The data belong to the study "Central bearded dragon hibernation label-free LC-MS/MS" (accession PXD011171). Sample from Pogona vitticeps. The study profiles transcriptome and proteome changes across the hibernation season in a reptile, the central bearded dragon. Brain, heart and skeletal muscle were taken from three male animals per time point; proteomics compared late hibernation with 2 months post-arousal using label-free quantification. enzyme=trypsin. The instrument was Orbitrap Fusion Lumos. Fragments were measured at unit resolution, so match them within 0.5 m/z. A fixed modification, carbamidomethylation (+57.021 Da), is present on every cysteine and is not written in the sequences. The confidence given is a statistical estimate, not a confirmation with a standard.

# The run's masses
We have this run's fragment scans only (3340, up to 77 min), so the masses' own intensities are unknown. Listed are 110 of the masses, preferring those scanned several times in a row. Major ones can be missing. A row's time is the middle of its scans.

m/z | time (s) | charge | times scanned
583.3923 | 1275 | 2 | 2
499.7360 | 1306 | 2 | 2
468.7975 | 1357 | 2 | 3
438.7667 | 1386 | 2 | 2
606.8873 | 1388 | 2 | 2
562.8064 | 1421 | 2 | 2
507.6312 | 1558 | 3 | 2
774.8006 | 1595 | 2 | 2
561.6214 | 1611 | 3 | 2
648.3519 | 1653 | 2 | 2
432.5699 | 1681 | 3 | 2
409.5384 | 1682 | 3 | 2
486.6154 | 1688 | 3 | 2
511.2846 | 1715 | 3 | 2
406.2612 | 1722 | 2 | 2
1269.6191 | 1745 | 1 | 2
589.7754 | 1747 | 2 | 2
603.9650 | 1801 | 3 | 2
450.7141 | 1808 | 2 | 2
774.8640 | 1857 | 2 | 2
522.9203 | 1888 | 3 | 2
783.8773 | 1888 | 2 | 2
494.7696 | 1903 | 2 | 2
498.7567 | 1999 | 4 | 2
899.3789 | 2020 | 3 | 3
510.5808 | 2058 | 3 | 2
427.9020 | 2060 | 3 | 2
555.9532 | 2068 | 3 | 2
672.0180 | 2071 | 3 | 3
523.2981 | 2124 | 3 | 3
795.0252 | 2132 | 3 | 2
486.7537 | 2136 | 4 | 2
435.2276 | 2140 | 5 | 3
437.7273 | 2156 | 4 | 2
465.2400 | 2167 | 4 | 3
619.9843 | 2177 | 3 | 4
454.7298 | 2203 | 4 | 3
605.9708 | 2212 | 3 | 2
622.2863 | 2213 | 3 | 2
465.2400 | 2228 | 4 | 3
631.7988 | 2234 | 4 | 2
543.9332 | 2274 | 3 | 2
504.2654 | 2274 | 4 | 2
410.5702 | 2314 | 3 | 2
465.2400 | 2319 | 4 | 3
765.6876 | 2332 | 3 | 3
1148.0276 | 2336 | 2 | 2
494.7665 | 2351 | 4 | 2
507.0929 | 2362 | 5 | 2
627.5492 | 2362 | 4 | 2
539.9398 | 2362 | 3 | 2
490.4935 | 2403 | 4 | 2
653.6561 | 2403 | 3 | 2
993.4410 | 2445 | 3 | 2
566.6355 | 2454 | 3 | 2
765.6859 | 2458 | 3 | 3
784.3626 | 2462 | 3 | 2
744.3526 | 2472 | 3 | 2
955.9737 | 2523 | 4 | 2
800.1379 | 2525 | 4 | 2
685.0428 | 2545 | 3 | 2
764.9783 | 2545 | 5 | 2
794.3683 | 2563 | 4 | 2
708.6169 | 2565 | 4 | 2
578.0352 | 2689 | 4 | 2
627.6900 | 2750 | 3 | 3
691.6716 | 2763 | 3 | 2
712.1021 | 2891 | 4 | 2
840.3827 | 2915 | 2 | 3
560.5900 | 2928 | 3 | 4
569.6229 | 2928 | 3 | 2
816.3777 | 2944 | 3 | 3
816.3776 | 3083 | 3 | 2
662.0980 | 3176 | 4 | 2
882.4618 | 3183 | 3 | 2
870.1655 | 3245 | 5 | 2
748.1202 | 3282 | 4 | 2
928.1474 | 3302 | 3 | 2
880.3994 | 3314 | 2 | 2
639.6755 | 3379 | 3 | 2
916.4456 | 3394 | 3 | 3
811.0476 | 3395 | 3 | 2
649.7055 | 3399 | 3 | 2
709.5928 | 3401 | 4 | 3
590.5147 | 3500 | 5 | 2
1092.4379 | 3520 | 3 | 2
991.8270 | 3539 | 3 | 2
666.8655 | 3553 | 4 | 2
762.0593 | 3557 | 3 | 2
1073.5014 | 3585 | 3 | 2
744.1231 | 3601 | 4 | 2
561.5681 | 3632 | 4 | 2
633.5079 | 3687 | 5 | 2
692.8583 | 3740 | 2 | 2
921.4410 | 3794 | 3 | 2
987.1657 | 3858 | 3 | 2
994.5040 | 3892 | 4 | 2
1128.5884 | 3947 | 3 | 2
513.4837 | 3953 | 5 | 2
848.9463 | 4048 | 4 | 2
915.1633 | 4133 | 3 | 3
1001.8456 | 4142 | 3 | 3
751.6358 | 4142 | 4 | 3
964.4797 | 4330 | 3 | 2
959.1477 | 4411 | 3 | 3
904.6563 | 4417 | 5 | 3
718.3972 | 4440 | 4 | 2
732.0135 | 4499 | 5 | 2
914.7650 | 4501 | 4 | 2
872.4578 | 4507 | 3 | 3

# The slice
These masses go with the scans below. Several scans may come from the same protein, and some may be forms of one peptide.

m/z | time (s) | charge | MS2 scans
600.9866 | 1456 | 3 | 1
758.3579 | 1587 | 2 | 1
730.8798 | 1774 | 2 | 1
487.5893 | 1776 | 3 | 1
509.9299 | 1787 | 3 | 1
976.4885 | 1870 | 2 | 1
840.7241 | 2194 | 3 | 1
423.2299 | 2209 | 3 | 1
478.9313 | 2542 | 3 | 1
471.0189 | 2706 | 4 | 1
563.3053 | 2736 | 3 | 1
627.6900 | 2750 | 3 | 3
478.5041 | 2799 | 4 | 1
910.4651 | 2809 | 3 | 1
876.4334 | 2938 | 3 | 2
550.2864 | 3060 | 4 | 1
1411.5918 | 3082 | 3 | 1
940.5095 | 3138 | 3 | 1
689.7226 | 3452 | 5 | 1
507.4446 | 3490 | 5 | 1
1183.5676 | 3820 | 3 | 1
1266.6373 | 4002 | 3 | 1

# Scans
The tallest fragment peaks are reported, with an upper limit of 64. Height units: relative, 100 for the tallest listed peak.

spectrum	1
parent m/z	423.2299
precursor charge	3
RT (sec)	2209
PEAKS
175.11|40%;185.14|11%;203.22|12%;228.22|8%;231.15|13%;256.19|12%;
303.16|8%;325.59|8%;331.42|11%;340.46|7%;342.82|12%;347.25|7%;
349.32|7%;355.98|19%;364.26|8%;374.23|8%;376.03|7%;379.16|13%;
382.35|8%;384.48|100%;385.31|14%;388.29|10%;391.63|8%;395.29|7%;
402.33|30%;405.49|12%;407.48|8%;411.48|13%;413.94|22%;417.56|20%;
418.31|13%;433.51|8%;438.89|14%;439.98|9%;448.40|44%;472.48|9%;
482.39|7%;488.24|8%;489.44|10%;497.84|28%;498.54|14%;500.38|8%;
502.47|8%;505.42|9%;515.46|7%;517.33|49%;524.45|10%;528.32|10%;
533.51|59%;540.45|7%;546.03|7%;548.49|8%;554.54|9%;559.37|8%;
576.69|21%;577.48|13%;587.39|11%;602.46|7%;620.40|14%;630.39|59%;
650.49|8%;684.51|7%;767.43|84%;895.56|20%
Sequences that fit:
1. RQSEEHLGALK (confidence 85%)
Protein: Leucine zipper putative tumor suppressor 3 (LZTS3, A0ABM5GKT1)
Fragment assignments:
331.42	y3
384.48	y7++ or b6++
388.29	y4
417.56	prec-H2O+++
630.39	b5
767.43	y7 or b6

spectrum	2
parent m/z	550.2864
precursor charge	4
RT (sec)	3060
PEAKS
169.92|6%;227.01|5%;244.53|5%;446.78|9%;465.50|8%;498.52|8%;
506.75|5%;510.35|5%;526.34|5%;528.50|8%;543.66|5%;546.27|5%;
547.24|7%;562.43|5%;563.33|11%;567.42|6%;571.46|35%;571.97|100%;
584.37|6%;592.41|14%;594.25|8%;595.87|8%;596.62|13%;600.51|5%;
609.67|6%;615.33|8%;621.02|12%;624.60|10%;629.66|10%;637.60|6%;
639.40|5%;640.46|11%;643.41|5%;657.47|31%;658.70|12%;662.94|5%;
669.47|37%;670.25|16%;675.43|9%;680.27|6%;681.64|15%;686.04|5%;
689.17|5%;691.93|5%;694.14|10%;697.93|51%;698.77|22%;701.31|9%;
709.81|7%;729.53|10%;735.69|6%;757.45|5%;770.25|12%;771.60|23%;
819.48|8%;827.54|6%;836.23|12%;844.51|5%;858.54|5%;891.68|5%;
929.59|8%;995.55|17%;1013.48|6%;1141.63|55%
Sequences that fit:
1. NALTQEFGPVPDTARYYKK (confidence 99%)
Protein: Aconitate hydratase, mitochondrial (ACO2, A0A6J0T4R1)
Fragment assignments:
446.78	y11+++
465.50	y7++
510.35	b5-H2O
571.46	y9++
584.37	y4-NH3
621.02	y10++
639.40	b6-H2O
657.47	b6
669.47	y11++
686.04	b13++
697.93	y12++
757.45	y5
771.60	y13++
836.23	y14++
929.59	y7
1141.63	y9

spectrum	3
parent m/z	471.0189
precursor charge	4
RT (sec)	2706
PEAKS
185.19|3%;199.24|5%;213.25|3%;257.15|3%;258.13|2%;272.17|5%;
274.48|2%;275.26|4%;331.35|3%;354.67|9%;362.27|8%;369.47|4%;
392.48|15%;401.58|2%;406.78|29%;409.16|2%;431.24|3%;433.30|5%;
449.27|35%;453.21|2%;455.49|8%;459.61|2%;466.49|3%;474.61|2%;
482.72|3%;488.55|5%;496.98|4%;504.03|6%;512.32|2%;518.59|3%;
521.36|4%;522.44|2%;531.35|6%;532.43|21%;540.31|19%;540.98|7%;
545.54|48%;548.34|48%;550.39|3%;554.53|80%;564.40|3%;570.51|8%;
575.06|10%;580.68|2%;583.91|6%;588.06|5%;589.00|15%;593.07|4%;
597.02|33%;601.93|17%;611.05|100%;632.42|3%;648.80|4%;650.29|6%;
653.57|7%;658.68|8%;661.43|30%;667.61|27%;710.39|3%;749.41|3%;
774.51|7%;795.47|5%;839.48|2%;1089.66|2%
Sequences that fit:
1. DARREALPPTIIVSSQK (confidence 99%)
Protein: NADH dehydrogenase [ubiquinone] 1 alpha subcomplex subunit 7 (NDUFA7, A0A6J0SJM1)
Fragment assignments:
257.15	y2-H2O
275.26	y2
362.27	y3
406.78	b7++
431.24	y4-H2O
449.27	y4
455.49	b8++
531.35	y5-NH3
545.54	b10-H2O++
548.34	y5
554.53	b10++
601.93	b11-H2O++
611.05	b11++
658.68	b12-H2O++
661.43	y6
667.61	b12++
774.51	y7
1089.66	b10-H2O

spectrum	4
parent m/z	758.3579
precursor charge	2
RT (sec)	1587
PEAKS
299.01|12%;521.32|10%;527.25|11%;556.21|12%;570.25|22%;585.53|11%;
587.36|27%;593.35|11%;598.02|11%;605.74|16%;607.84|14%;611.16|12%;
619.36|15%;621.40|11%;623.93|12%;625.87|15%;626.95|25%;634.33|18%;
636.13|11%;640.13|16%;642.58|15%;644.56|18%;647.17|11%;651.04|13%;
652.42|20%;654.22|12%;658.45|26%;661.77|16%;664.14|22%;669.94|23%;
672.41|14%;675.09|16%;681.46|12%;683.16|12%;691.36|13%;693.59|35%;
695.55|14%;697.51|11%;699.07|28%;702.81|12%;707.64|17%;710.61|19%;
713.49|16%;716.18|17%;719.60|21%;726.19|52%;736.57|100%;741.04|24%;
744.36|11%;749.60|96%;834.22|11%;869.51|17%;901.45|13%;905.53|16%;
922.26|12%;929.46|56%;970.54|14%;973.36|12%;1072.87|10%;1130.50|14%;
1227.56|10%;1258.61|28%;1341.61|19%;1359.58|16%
Sequences that fit:
1. TRQCTNPAPSNGGR (confidence 99%)
Protein: Complement component C8 alpha chain (C8A, A0A6J0TES6)
Fragment assignments:
587.36	y6
619.36	a5
658.45	y7
744.36	b6-NH3
749.60	prec-H2O++
869.51	y9
901.45	a8
929.46	b8
970.54	y10
1130.50	y11
1227.56	b11
1258.61	y12
1341.61	b13

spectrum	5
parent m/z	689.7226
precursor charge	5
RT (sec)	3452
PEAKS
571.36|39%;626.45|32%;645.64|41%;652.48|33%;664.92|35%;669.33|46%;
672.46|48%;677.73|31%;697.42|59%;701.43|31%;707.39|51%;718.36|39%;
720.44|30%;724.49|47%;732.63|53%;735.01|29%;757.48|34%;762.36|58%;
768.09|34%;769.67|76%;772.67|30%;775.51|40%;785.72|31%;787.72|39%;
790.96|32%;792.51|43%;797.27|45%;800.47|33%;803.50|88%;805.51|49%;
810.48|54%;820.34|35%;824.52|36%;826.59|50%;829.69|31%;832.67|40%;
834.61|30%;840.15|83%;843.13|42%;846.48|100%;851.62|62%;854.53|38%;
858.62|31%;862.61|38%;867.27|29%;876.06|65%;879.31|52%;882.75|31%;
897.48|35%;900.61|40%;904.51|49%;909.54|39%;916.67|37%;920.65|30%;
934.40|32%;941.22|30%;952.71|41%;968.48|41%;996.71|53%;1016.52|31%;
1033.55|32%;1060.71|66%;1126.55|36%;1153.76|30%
Sequences that fit:
1. SPGGTPEALVETWESGHRQSPDGTYSFTSHAR (confidence 99%)
Protein: Tapasin isoform X1 (TAPBP, A0ABM5FEF6)
Fragment assignments:
571.36	y5
626.45	b7
697.42	b8
718.36	y6
805.51	y7
810.48	b9
909.54	b10
952.71	y17++
968.48	y8
1060.71	y19++
1126.55	y10
1153.76	y20++

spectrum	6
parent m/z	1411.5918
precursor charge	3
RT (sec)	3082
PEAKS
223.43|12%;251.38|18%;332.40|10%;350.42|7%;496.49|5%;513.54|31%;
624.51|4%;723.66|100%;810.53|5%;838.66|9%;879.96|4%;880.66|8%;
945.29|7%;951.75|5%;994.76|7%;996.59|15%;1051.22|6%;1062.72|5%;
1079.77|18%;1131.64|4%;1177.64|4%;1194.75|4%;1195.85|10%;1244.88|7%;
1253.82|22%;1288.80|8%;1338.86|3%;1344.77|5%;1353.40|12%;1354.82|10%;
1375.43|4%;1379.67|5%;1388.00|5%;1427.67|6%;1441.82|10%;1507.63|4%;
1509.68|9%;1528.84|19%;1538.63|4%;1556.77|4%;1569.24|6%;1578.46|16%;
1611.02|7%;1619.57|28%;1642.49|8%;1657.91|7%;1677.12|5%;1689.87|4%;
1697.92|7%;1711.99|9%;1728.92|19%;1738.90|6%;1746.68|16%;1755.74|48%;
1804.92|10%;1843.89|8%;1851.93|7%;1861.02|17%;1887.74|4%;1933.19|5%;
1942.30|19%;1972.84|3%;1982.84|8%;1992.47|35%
Sequences that fit:
1. HLVCNGEADCRDESDEVNCEDAESSCDQLDPIPGIAR (confidence 99%)
Protein: Complement component C8 alpha chain (C8A, A0A6J0TES6)
Fragment assignments:
223.43	a2
251.38	b2
332.40	b3-H2O
350.42	b3
496.49	y5-NH3
513.54	y5
624.51	b5
723.66	y7
810.53	b7
838.66	y8
879.96	b15++
951.75	y9
996.59	b9
1051.22	b18++
1062.72	y10-NH3
1079.77	y10
1194.75	y11
1195.85	b20++
1288.80	b22++
1353.40	b23++
1354.82	y12
1427.67	b12
1441.82	y13
1528.84	y14
1556.77	b13
1619.57	y28++
1657.91	y15
1677.12	y29++
1711.99	y16-NH3
1728.92	y16
1746.68	b30-H2O++
1755.74	b30++
1843.89	y17
1851.93	b32-H2O++
1861.02	b32++
1887.74	b16
1942.30	y34++

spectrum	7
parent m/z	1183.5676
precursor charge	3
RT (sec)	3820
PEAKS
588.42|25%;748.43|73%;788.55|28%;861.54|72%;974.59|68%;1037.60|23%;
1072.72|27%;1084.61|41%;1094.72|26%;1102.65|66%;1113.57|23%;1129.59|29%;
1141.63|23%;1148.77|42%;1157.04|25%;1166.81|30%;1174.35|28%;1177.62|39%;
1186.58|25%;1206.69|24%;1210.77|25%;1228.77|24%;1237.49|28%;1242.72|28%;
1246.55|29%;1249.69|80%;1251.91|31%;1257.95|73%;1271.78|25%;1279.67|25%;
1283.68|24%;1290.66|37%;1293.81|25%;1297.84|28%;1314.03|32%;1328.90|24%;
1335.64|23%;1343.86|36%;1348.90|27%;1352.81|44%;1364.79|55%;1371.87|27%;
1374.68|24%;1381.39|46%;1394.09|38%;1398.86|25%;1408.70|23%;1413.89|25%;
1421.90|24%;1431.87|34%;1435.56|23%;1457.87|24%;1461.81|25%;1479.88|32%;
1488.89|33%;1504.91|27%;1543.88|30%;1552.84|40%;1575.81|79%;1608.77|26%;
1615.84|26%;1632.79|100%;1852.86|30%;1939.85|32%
Sequences that fit:
1. GTTAIENTGPNKPAWASGYGPNDFQLLCLNGER (confidence 99%)
Protein: Serotransferrin (TF, A0A6J0T3Z2)
Fragment assignments:
588.42	y5
748.43	y6
788.55	b8 or y13++
861.54	y7
974.59	y8
1102.65	y9
1141.63	b23-H2O++
1174.35	y21-H2O++
1177.62	prec-H2O+++
1249.69	y10
1335.64	b14-NH3 or b26-H2O++
1352.81	y24++ or b14
1364.79	y11
1381.39	y25++
1431.87	y26++
1461.81	y12-NH3
1488.89	y27++
1575.81	y13
1615.84	y14-NH3
1632.79	y14
1852.86	y16
1939.85	y17

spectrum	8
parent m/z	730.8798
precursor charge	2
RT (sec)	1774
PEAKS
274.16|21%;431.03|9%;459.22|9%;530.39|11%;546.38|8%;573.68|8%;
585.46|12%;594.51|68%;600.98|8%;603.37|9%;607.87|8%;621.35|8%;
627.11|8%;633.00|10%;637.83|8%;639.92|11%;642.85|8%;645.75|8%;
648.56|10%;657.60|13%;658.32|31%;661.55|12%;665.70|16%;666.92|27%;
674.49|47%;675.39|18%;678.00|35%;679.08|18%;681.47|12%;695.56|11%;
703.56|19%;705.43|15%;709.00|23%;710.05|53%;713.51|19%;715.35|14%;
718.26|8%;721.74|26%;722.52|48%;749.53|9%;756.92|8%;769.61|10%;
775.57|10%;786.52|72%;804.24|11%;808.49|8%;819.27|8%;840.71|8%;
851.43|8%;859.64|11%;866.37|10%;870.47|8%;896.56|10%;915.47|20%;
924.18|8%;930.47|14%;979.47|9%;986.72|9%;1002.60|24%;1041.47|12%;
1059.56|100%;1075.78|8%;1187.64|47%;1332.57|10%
Sequences that fit:
1. LCKGSEPGSRIEK (confidence 99%)
Protein: Serotransferrin (TF, A0A6J0T3Z2)
Fragment assignments:
274.16	b2
459.22	b4
530.39	y10++
546.38	b5
594.51	y11++
658.32	b6-NH3 or b12++
674.49	y12++
786.52	y7
915.47	y8
1002.60	y9
1059.56	y10
1187.64	y11

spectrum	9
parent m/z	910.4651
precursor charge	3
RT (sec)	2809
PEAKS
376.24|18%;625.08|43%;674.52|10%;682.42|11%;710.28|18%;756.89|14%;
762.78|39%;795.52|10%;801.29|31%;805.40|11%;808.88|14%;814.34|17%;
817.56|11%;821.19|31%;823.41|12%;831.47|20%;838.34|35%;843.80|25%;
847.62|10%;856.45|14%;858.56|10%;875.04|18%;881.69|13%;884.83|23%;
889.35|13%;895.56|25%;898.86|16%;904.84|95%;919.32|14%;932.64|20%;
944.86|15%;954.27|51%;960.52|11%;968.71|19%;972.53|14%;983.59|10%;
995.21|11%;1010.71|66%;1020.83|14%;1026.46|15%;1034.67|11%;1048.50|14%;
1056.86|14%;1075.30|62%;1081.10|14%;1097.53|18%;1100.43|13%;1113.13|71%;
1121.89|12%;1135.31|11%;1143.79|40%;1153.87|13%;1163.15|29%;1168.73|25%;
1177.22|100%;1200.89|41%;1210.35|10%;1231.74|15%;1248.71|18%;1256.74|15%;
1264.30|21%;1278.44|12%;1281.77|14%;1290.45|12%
Sequences that fit:
1. SIQDHEICNLATVPTHGVVTRPER (confidence 99%)
Protein: Serotransferrin (TF, A0A6J0T3Z2)
Fragment assignments:
625.08	y11++
674.52	y12++
710.28	b6
762.78	y20+++
801.29	y21+++
805.40	b7-H2O
823.41	b7
856.45	y7
881.69	y23+++
895.56	y8-H2O
904.84	prec-H2O+++
954.27	y17++
983.59	b8
1010.71	y18++
1075.30	y19++
1097.53	b9
1143.79	y20++
1200.89	y21++
1231.74	y11-NH3
1248.71	y11
1278.44	b23++
1281.77	b11

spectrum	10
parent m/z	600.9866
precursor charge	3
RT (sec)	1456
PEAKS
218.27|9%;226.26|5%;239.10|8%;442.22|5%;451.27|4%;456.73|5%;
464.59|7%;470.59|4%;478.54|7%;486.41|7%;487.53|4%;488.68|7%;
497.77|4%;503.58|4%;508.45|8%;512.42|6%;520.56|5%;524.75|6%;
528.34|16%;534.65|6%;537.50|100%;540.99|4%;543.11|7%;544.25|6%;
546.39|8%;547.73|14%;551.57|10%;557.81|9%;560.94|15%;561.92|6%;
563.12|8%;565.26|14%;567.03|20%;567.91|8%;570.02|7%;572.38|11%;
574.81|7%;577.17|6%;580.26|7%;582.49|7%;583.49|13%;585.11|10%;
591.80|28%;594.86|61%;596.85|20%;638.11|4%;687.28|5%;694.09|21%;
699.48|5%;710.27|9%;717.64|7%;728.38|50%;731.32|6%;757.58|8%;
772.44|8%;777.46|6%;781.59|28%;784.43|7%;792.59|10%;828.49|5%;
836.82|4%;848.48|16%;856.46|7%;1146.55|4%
Sequences that fit:
1. GTQKPTDPKASQTKDAK (confidence 99%)
Protein: 17S U2 SnRNP complex component HTATSF1 (HTATSF1, A0ABM5EWP3)
Fragment assignments:
218.27	y2
512.42	b5
528.34	y10-H2O++
537.50	y10++
547.73	b11-H2O++ or b11-NH3++
594.86	y11++
694.09	y13++
710.27	b7-H2O
728.38	b7
777.46	y7
792.59	b15++
848.48	y8

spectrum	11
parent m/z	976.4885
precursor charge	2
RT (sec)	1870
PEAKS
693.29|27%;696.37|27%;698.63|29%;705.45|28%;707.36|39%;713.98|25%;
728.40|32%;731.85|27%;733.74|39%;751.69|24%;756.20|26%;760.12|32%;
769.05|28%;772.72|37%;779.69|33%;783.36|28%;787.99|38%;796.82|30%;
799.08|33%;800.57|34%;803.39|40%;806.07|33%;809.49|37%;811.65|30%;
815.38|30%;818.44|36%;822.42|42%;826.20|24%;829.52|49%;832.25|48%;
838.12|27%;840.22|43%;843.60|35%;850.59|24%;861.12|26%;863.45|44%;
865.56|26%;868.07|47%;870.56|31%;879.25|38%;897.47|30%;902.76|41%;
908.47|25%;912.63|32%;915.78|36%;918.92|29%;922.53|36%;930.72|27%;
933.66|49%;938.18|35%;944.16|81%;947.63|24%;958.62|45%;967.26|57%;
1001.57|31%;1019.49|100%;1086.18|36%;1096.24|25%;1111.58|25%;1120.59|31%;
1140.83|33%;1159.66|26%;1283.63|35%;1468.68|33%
Sequences that fit:
1. LIKEGKYTPPEHHCDK (confidence 99%)
Protein: NADH dehydrogenase [ubiquinone] iron-sulfur protein 5 (NDUFS5, A0A6J0UDM3)
Fragment assignments:
696.37	y5
863.45	y14++
922.53	y7
933.66	b8
967.26	prec-H2O++
1019.49	y8
1120.59	y9
1283.63	y10
1468.68	y12

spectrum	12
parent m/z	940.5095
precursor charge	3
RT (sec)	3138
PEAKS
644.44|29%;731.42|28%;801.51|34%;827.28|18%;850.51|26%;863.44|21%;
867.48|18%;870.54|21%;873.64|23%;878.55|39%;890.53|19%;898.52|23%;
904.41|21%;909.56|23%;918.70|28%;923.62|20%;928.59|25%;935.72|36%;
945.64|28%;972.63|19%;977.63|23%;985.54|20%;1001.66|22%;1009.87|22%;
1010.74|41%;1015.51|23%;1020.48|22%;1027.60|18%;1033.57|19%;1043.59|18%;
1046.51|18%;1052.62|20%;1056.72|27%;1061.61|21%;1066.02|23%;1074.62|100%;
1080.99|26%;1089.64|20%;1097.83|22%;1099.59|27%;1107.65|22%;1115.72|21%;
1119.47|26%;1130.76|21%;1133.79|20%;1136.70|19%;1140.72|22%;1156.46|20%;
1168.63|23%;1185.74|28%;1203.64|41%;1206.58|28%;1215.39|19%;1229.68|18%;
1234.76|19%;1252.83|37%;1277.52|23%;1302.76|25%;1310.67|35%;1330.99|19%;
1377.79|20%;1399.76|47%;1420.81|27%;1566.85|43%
Sequences that fit:
1. TLVTKEEPPKEPAPVEPVFSPLEGTK (confidence 90%)
Protein: Polymerase delta-interacting protein 3 isoform X1 (POLDIP3, A0ABM5GF54)
Fragment assignments:
644.44	y6
731.42	y7
801.51	b7
870.54	a8
873.64	b16++
878.55	y8
898.52	b8
977.63	y9
1074.62	y10
1203.64	y11
1234.76	b11-H2O
1252.83	b11
1302.76	y12
1399.76	y13
1420.81	b13

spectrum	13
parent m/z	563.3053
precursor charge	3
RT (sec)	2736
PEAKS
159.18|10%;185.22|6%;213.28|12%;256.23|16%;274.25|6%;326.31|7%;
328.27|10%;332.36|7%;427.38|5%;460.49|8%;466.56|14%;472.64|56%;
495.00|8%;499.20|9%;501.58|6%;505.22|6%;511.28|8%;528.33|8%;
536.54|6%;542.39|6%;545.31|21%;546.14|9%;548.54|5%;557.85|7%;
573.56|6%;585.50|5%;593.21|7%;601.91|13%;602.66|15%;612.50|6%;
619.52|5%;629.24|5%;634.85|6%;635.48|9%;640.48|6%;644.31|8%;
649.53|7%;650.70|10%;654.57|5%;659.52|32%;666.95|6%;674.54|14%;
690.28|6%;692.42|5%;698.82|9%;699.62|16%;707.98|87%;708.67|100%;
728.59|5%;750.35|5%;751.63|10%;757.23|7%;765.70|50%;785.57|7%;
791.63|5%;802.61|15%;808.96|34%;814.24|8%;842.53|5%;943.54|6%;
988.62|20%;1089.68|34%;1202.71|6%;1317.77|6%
Sequences that fit:
1. ASDPDITWQTLKGKK (confidence 99%)
Protein: Serotransferrin (TF, A0A6J0T3Z2)
Fragment assignments:
256.23	b3-H2O
274.25	b3
332.36	y3
460.49	y4
472.64	y12+++
495.00	y8++
536.54	y9-H2O++
545.31	y9++
573.56	y5
601.91	y10++
659.52	y11++
674.54	y6
707.98	y12++
765.70	y13++
785.57	y7-NH3
802.61	y7
808.96	y14++
988.62	y8
1089.68	y9
1202.71	y10
1317.77	y11

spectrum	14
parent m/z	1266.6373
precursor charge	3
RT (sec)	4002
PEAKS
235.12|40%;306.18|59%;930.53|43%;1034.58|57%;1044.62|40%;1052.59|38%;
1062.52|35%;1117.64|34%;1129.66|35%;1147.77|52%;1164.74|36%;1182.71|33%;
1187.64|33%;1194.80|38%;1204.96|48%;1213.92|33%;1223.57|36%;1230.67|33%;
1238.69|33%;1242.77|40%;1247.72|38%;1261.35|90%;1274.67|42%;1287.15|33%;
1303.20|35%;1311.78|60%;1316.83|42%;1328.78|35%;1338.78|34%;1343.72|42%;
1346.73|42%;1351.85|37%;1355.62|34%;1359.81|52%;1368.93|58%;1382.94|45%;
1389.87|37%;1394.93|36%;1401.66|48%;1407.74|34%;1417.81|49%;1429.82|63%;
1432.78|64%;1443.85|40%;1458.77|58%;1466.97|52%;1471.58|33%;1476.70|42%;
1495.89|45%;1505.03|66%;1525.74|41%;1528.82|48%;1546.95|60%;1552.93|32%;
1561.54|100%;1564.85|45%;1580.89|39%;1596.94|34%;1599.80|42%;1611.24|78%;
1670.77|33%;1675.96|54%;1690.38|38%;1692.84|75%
Sequences that fit:
1. YAALSDQGLDIKAAFQPEANPAHLTLQSGLVESDDL (confidence 99%)
Protein: Palladin isoform X1 (PALLD, A0A6J0UMC5)
Fragment assignments:
235.12	b2
306.18	b3
1034.58	b10
1052.59	b20++
1062.52	y10
1117.64	y21++
1147.77	b11
1328.78	b13-H2O
1346.73	b13
1368.93	b26++
1382.94	y26++
1389.87	y13
1417.81	b14
1432.78	b27++
1476.70	b28++
1505.03	b29++
1525.74	y29++
1561.54	b30++
1564.85	b15
1611.24	b31++
1690.38	y32++
1692.84	b16

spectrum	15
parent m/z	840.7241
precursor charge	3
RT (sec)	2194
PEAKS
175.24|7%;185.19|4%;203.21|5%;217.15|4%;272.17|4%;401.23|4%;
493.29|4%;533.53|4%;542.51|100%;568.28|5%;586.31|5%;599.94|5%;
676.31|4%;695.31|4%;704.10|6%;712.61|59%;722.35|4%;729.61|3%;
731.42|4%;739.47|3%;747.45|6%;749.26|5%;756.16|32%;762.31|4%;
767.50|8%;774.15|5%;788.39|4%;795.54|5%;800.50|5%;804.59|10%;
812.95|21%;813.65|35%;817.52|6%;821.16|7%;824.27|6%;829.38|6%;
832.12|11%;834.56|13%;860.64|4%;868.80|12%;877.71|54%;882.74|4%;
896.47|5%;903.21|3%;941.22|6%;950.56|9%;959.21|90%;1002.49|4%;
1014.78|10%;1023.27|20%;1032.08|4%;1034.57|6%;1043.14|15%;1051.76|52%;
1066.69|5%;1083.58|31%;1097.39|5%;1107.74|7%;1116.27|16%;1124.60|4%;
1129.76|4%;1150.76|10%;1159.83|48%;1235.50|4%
Sequences that fit:
1. TTSEGQYENSPQDPSSPRSPTVR (confidence 99%)
Protein: Tensin-1 isoform X6 (TNS1, A0A6J0UJ36)
Fragment assignments:
185.19	b2-H2O
203.21	b2
272.17	b3-H2O
401.23	b4-H2O
542.51	y15+++ or y10++
586.31	b6-H2O
599.94	y11++
712.61	y13++
756.16	y14++
767.50	b7
795.54	y7-NH3
812.95	y15++
868.80	y16-H2O++
877.71	y16++
896.47	b8
959.21	y17++
1023.27	y18++
1051.76	y19++
1066.69	y10-NH3
1083.58	y10
1116.27	y20++
1150.76	y21-H2O++
1159.83	y21++

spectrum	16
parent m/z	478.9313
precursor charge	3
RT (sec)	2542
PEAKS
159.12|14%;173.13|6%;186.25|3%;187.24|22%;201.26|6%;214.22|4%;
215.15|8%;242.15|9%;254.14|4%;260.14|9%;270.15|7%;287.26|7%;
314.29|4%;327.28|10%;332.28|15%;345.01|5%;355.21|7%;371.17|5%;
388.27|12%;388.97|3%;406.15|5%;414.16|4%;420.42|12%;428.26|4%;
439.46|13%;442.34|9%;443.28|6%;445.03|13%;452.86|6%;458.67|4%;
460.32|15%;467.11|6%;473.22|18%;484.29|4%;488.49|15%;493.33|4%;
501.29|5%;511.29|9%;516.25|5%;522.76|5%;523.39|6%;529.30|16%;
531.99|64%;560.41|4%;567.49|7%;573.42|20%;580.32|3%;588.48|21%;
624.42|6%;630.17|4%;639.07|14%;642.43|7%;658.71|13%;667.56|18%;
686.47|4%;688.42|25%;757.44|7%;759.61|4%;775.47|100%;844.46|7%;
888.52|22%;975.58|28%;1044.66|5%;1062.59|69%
Sequences that fit:
1. TGTISSISDLQGKK (confidence 99%)
Protein: Serotransferrin (TF, A0A6J0T3Z2)
Fragment assignments:
159.12	b2
187.24	b4++
242.15	b3-H2O
260.14	b3
287.26	y5++
314.29	y3-H2O
332.28	y3
388.27	y7++
442.34	y4-H2O or b5-H2O
445.03	y8++
460.32	y4 or b5
473.22	prec-H2O+++
488.49	y9++ or b10++
529.30	b6-H2O
531.99	y10++
573.42	y5
588.48	y11++
639.07	y12++
642.43	b7-H2O
667.56	y13++
688.42	y6
757.44	y7-H2O
775.47	y7
844.46	b9-H2O
888.52	y8
975.58	y9 or b10
1062.59	y10

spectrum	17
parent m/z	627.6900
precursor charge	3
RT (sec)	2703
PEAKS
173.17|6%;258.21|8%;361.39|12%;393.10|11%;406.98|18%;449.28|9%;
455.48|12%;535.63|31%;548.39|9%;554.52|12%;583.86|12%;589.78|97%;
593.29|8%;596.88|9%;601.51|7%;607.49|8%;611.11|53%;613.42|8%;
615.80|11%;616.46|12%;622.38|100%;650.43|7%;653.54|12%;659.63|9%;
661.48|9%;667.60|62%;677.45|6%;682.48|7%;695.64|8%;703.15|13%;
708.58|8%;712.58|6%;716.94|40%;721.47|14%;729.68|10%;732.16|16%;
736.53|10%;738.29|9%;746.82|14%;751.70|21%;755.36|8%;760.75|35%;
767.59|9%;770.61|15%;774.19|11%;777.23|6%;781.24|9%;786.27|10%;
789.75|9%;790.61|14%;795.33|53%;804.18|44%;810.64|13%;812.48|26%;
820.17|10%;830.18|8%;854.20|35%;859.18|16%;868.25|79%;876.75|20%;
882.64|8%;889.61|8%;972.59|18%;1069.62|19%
Same neutral mass as scan 3, at another charge and at about the same time. Recurring here: that scan's b7++, b8++, b10++, b11++, b12++, y4, y5 and y6.
Sequences that fit:
1. DARREALPPTIIVSSQK (confidence 99%)
Protein: NADH dehydrogenase [ubiquinone] 1 alpha subcomplex subunit 7 (NDUFA7, A0A6J0SJM1)
Fragment assignments:
258.21	y2-NH3
406.98	b7++
449.28	y4
455.48	b8++
535.63	y10++
548.39	y5
554.52	b10++
589.78	y16+++
611.11	b11++
661.48	y6
667.60	b12++
682.48	b6-NH3
716.94	b13++
760.75	b14++
804.18	b15++
812.48	b7
859.18	b16-H2O++
868.25	b16++
972.59	y9
1069.62	y10

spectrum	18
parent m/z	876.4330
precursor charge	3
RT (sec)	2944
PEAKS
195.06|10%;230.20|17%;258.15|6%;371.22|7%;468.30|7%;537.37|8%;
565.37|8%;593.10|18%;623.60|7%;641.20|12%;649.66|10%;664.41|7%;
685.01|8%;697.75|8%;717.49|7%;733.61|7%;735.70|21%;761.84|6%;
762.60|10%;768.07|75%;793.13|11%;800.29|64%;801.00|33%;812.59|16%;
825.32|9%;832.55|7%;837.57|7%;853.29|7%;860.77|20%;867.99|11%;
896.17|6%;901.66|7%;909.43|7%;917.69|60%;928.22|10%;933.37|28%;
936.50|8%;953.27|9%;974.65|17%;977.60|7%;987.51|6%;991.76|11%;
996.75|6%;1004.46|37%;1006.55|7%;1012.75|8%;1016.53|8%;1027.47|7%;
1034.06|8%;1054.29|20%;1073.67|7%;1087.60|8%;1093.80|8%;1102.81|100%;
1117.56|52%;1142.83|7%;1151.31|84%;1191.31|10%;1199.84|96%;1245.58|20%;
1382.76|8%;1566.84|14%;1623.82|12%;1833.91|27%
Sequences that fit:
1. TQPPPCLPLGPSHKLAGNYYCTR (confidence 99%)
Protein: NADH dehydrogenase [ubiquinone] 1 alpha subcomplex subunit 7 (NDUFA7, A0A6J0SJM1)
Fragment assignments:
230.20	b2
258.15	y2-H2O
649.66	y17+++
664.41	b6-NH3
735.70	y12++ or y19+++
768.07	y20+++
800.29	y21+++
812.59	y14++ or b15++
917.69	y16++
933.37	y7
987.51	b9-NH3
1004.46	y8
1054.29	y18++
1087.60	b20-H2O++
1102.81	y19++
1117.56	y9
1151.31	y20++
1199.84	y21++
1245.58	y10
1382.76	y11 or b13
1566.84	y13
1623.82	y14 or b15
1833.91	y16

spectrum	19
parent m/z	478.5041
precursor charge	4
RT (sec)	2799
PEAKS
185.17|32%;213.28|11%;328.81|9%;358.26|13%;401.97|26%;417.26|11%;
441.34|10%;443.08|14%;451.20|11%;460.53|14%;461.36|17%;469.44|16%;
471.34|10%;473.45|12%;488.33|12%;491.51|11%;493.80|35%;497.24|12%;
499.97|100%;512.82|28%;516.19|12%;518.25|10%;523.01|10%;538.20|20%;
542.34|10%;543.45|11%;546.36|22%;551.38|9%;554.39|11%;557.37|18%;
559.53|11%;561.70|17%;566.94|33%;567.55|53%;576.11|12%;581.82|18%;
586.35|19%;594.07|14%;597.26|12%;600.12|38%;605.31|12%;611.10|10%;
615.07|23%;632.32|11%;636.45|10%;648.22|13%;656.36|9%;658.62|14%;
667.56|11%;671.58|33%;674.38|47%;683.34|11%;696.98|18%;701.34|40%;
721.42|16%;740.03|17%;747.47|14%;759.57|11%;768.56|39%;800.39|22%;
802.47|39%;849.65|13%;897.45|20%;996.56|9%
Sequences that fit:
1. IVYGHLDDPVKQEIER (confidence 99%)
Protein: Aconitate hydratase, mitochondrial (ACO2, A0A6J0T4R1)
Fragment assignments:
185.17	a2
213.28	b2
358.26	b3-H2O
401.97	y6++
417.26	y3
493.80	y12+++
499.97	y8++
546.36	y4
557.37	y9++
566.94	y14+++
600.12	y15+++
615.07	y10++
656.36	y5-H2O
671.58	y11++
674.38	y5
683.34	b6 or b12++
740.03	y12++
768.56	y13++
802.47	y6

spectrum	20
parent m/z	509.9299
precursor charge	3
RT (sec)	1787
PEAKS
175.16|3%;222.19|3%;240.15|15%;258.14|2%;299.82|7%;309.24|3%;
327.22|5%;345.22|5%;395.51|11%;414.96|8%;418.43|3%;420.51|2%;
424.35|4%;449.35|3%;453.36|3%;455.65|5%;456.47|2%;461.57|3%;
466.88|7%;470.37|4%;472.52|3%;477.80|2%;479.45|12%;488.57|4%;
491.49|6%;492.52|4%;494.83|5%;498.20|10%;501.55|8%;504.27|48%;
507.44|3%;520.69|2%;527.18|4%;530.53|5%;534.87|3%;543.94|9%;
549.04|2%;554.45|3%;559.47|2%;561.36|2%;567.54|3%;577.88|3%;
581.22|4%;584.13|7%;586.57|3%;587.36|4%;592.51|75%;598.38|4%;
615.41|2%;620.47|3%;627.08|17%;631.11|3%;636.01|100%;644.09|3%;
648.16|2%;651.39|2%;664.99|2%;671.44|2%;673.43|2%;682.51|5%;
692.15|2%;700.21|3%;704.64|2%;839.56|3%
Sequences that fit:
1. EKSPEETEAPVRR (confidence 99%)
Protein: Tensin-1 isoform X6 (TNS1, A0A6J0UJ36)
Fragment assignments:
175.16	y1
240.15	b2-H2O
258.14	b2
345.22	b3
395.51	y10+++
479.45	y8++
501.55	b9++
504.27	prec-H2O+++
543.94	y9++
592.51	y10++
598.38	y5
627.08	y11-H2O++
636.01	y11++

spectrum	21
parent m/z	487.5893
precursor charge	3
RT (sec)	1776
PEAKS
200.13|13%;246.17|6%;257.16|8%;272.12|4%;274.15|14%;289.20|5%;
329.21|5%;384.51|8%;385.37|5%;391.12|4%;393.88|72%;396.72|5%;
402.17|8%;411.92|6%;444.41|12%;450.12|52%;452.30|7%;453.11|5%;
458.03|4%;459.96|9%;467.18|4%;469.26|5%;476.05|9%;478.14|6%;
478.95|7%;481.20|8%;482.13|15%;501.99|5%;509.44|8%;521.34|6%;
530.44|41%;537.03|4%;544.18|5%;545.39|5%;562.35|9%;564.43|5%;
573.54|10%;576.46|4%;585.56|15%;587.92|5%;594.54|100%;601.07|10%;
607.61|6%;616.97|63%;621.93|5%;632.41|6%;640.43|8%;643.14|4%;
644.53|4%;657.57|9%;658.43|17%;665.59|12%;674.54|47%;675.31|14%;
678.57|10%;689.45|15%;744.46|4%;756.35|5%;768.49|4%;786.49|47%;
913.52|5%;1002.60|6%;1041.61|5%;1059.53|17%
Same neutral mass as scan 8, in a different charge state and at about the same time. Shared peaks include that scan's b2, y7, y9, y10, y10++, y11++ and y12++.
Sequences that fit:
1. LCKGSEPGSRIEK (confidence 99%)
Protein: Serotransferrin (TF, A0A6J0T3Z2)
Fragment assignments:
246.17	a2
274.15	b2
393.88	y7++
402.17	b3
450.12	y12+++
501.99	y9++
530.44	y10++
537.03	b10++
545.39	y4
585.56	y11-H2O++
594.54	y11++
632.41	y5
665.59	y12-H2O++
674.54	y12++
689.45	y6
768.49	y7-H2O
786.49	y7
1002.60	y9
1059.53	y10

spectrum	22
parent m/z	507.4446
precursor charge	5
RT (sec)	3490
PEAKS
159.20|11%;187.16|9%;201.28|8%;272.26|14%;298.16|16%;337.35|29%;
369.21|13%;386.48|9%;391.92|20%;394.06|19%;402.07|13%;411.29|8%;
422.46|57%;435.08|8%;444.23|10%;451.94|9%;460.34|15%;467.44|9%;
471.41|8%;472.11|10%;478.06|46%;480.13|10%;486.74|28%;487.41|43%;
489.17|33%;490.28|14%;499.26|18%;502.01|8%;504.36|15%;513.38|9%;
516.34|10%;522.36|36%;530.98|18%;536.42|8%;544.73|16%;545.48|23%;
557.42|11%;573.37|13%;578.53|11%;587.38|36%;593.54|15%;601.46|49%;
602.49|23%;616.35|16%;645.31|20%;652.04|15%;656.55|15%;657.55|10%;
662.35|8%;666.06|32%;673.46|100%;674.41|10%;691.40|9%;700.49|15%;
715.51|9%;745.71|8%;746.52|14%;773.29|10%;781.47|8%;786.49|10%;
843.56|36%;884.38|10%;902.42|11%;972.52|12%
Sequences that fit:
1. CHAFEKEWLECAEGIGELRAK (confidence 99%)
Protein: NADH dehydrogenase [ubiquinone] iron-sulfur protein 5 (NDUFS5, A0A6J0UDM3)
Fragment assignments:
159.20	immonium W
201.28	y2-NH3
298.16	b2
337.35	y6++
369.21	b3
422.46	y8++
451.94	b7++
487.41	y4
516.34	b4
522.36	y10++
544.73	b8++ or y14+++
601.46	b9++
616.35	y5
645.31	b5
666.06	b10++
673.46	y6
674.41	y6 iso1
781.47	b12++
786.49	y7
843.56	y8
884.38	b7-H2O
902.42	b7
972.52	y9

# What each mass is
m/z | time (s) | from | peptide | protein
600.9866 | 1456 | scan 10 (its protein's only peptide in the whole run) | GTQKPTDPKASQTKDAK | HTATSF1 (rests on one peptide)
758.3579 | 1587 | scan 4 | TRQCTNPAPSNGGR | C8A
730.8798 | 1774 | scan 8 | LCKGSEPGSRIEK | Serotransferrin (A0A6J0T3Z2)
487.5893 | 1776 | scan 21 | LCKGSEPGSRIEK | Serotransferrin (A0A6J0T3Z2)
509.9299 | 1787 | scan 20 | EKSPEETEAPVRR | TNS1
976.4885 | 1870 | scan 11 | LIKEGKYTPPEHHCDK | NDUFS5
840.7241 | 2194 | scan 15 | TTSEGQYENSPQDPSSPRSPTVR | TNS1
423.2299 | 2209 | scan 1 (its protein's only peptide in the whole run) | RQSEEHLGALK | LZTS3 (rests on one peptide)
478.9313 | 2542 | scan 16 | TGTISSISDLQGKK | Serotransferrin (A0A6J0T3Z2)
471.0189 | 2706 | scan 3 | DARREALPPTIIVSSQK | NDUFA7
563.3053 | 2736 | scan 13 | ASDPDITWQTLKGKK | Serotransferrin (A0A6J0T3Z2)
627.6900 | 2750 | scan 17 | DARREALPPTIIVSSQK | NDUFA7
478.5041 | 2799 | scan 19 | IVYGHLDDPVKQEIER | ACO2
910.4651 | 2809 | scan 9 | SIQDHEICNLATVPTHGVVTRPER | Serotransferrin (A0A6J0T3Z2)
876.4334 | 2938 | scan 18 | TQPPPCLPLGPSHKLAGNYYCTR | NDUFA7
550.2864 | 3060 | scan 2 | NALTQEFGPVPDTARYYKK | ACO2
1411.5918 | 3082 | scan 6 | HLVCNGEADCRDESDEVNCEDAESSCDQLDPIPGIAR | C8A
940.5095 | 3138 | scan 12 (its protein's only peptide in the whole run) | TLVTKEEPPKEPAPVEPVFSPLEGTK | POLDIP3 (rests on one peptide)
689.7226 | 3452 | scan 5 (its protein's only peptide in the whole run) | SPGGTPEALVETWESGHRQSPDGTYSFTSHAR | TAPBP (rests on one peptide)
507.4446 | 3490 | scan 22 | CHAFEKEWLECAEGIGELRAK | NDUFS5
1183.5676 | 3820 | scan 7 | GTTAIENTGPNKPAWASGYGPNDFQLLCLNGER | Serotransferrin (A0A6J0T3Z2)
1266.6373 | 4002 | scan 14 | YAALSDQGLDIKAAFQPEANPAHLTLQSGLVESDDL | PALLD

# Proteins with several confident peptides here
- Scans 2 and 19: 2 peptides of Aconitate hydratase, mitochondrial (ACO2, A0A6J0T4R1). These scans cover residues 71-86 and 636-654 of its 783 residues.
- Scans 3, 17 and 18: 2 peptides of NADH dehydrogenase [ubiquinone] 1 alpha subcomplex subunit 7 (NDUFA7, A0A6J0SJM1). These scans cover residues 35-74 of its 113 residues.
- Scans 4 and 6: 2 peptides of Complement component C8 alpha chain (C8A, A0A6J0TES6). These scans cover residues 127-163 and 573-586 of its 598 residues.
- Scans 7, 8, 9, 13, 16 and 21: 5 peptides of Serotransferrin (TF, A0A6J0T3Z2). These scans cover residues 115-128, 451-465, 515-527, 559-591 and 593-616 of its 702 residues.
- Scans 11 and 22: 2 peptides of NADH dehydrogenase [ubiquinone] iron-sulfur protein 5 (NDUFS5, A0A6J0UDM3). These scans cover residues 33-53 and 86-101 of its 101 residues.
- Scans 15 and 20: 2 peptides of Tensin-1 isoform X6 (TNS1, A0A6J0UJ36). These scans cover residues 1076-1088 and 1090-1112 of its 1872 residues.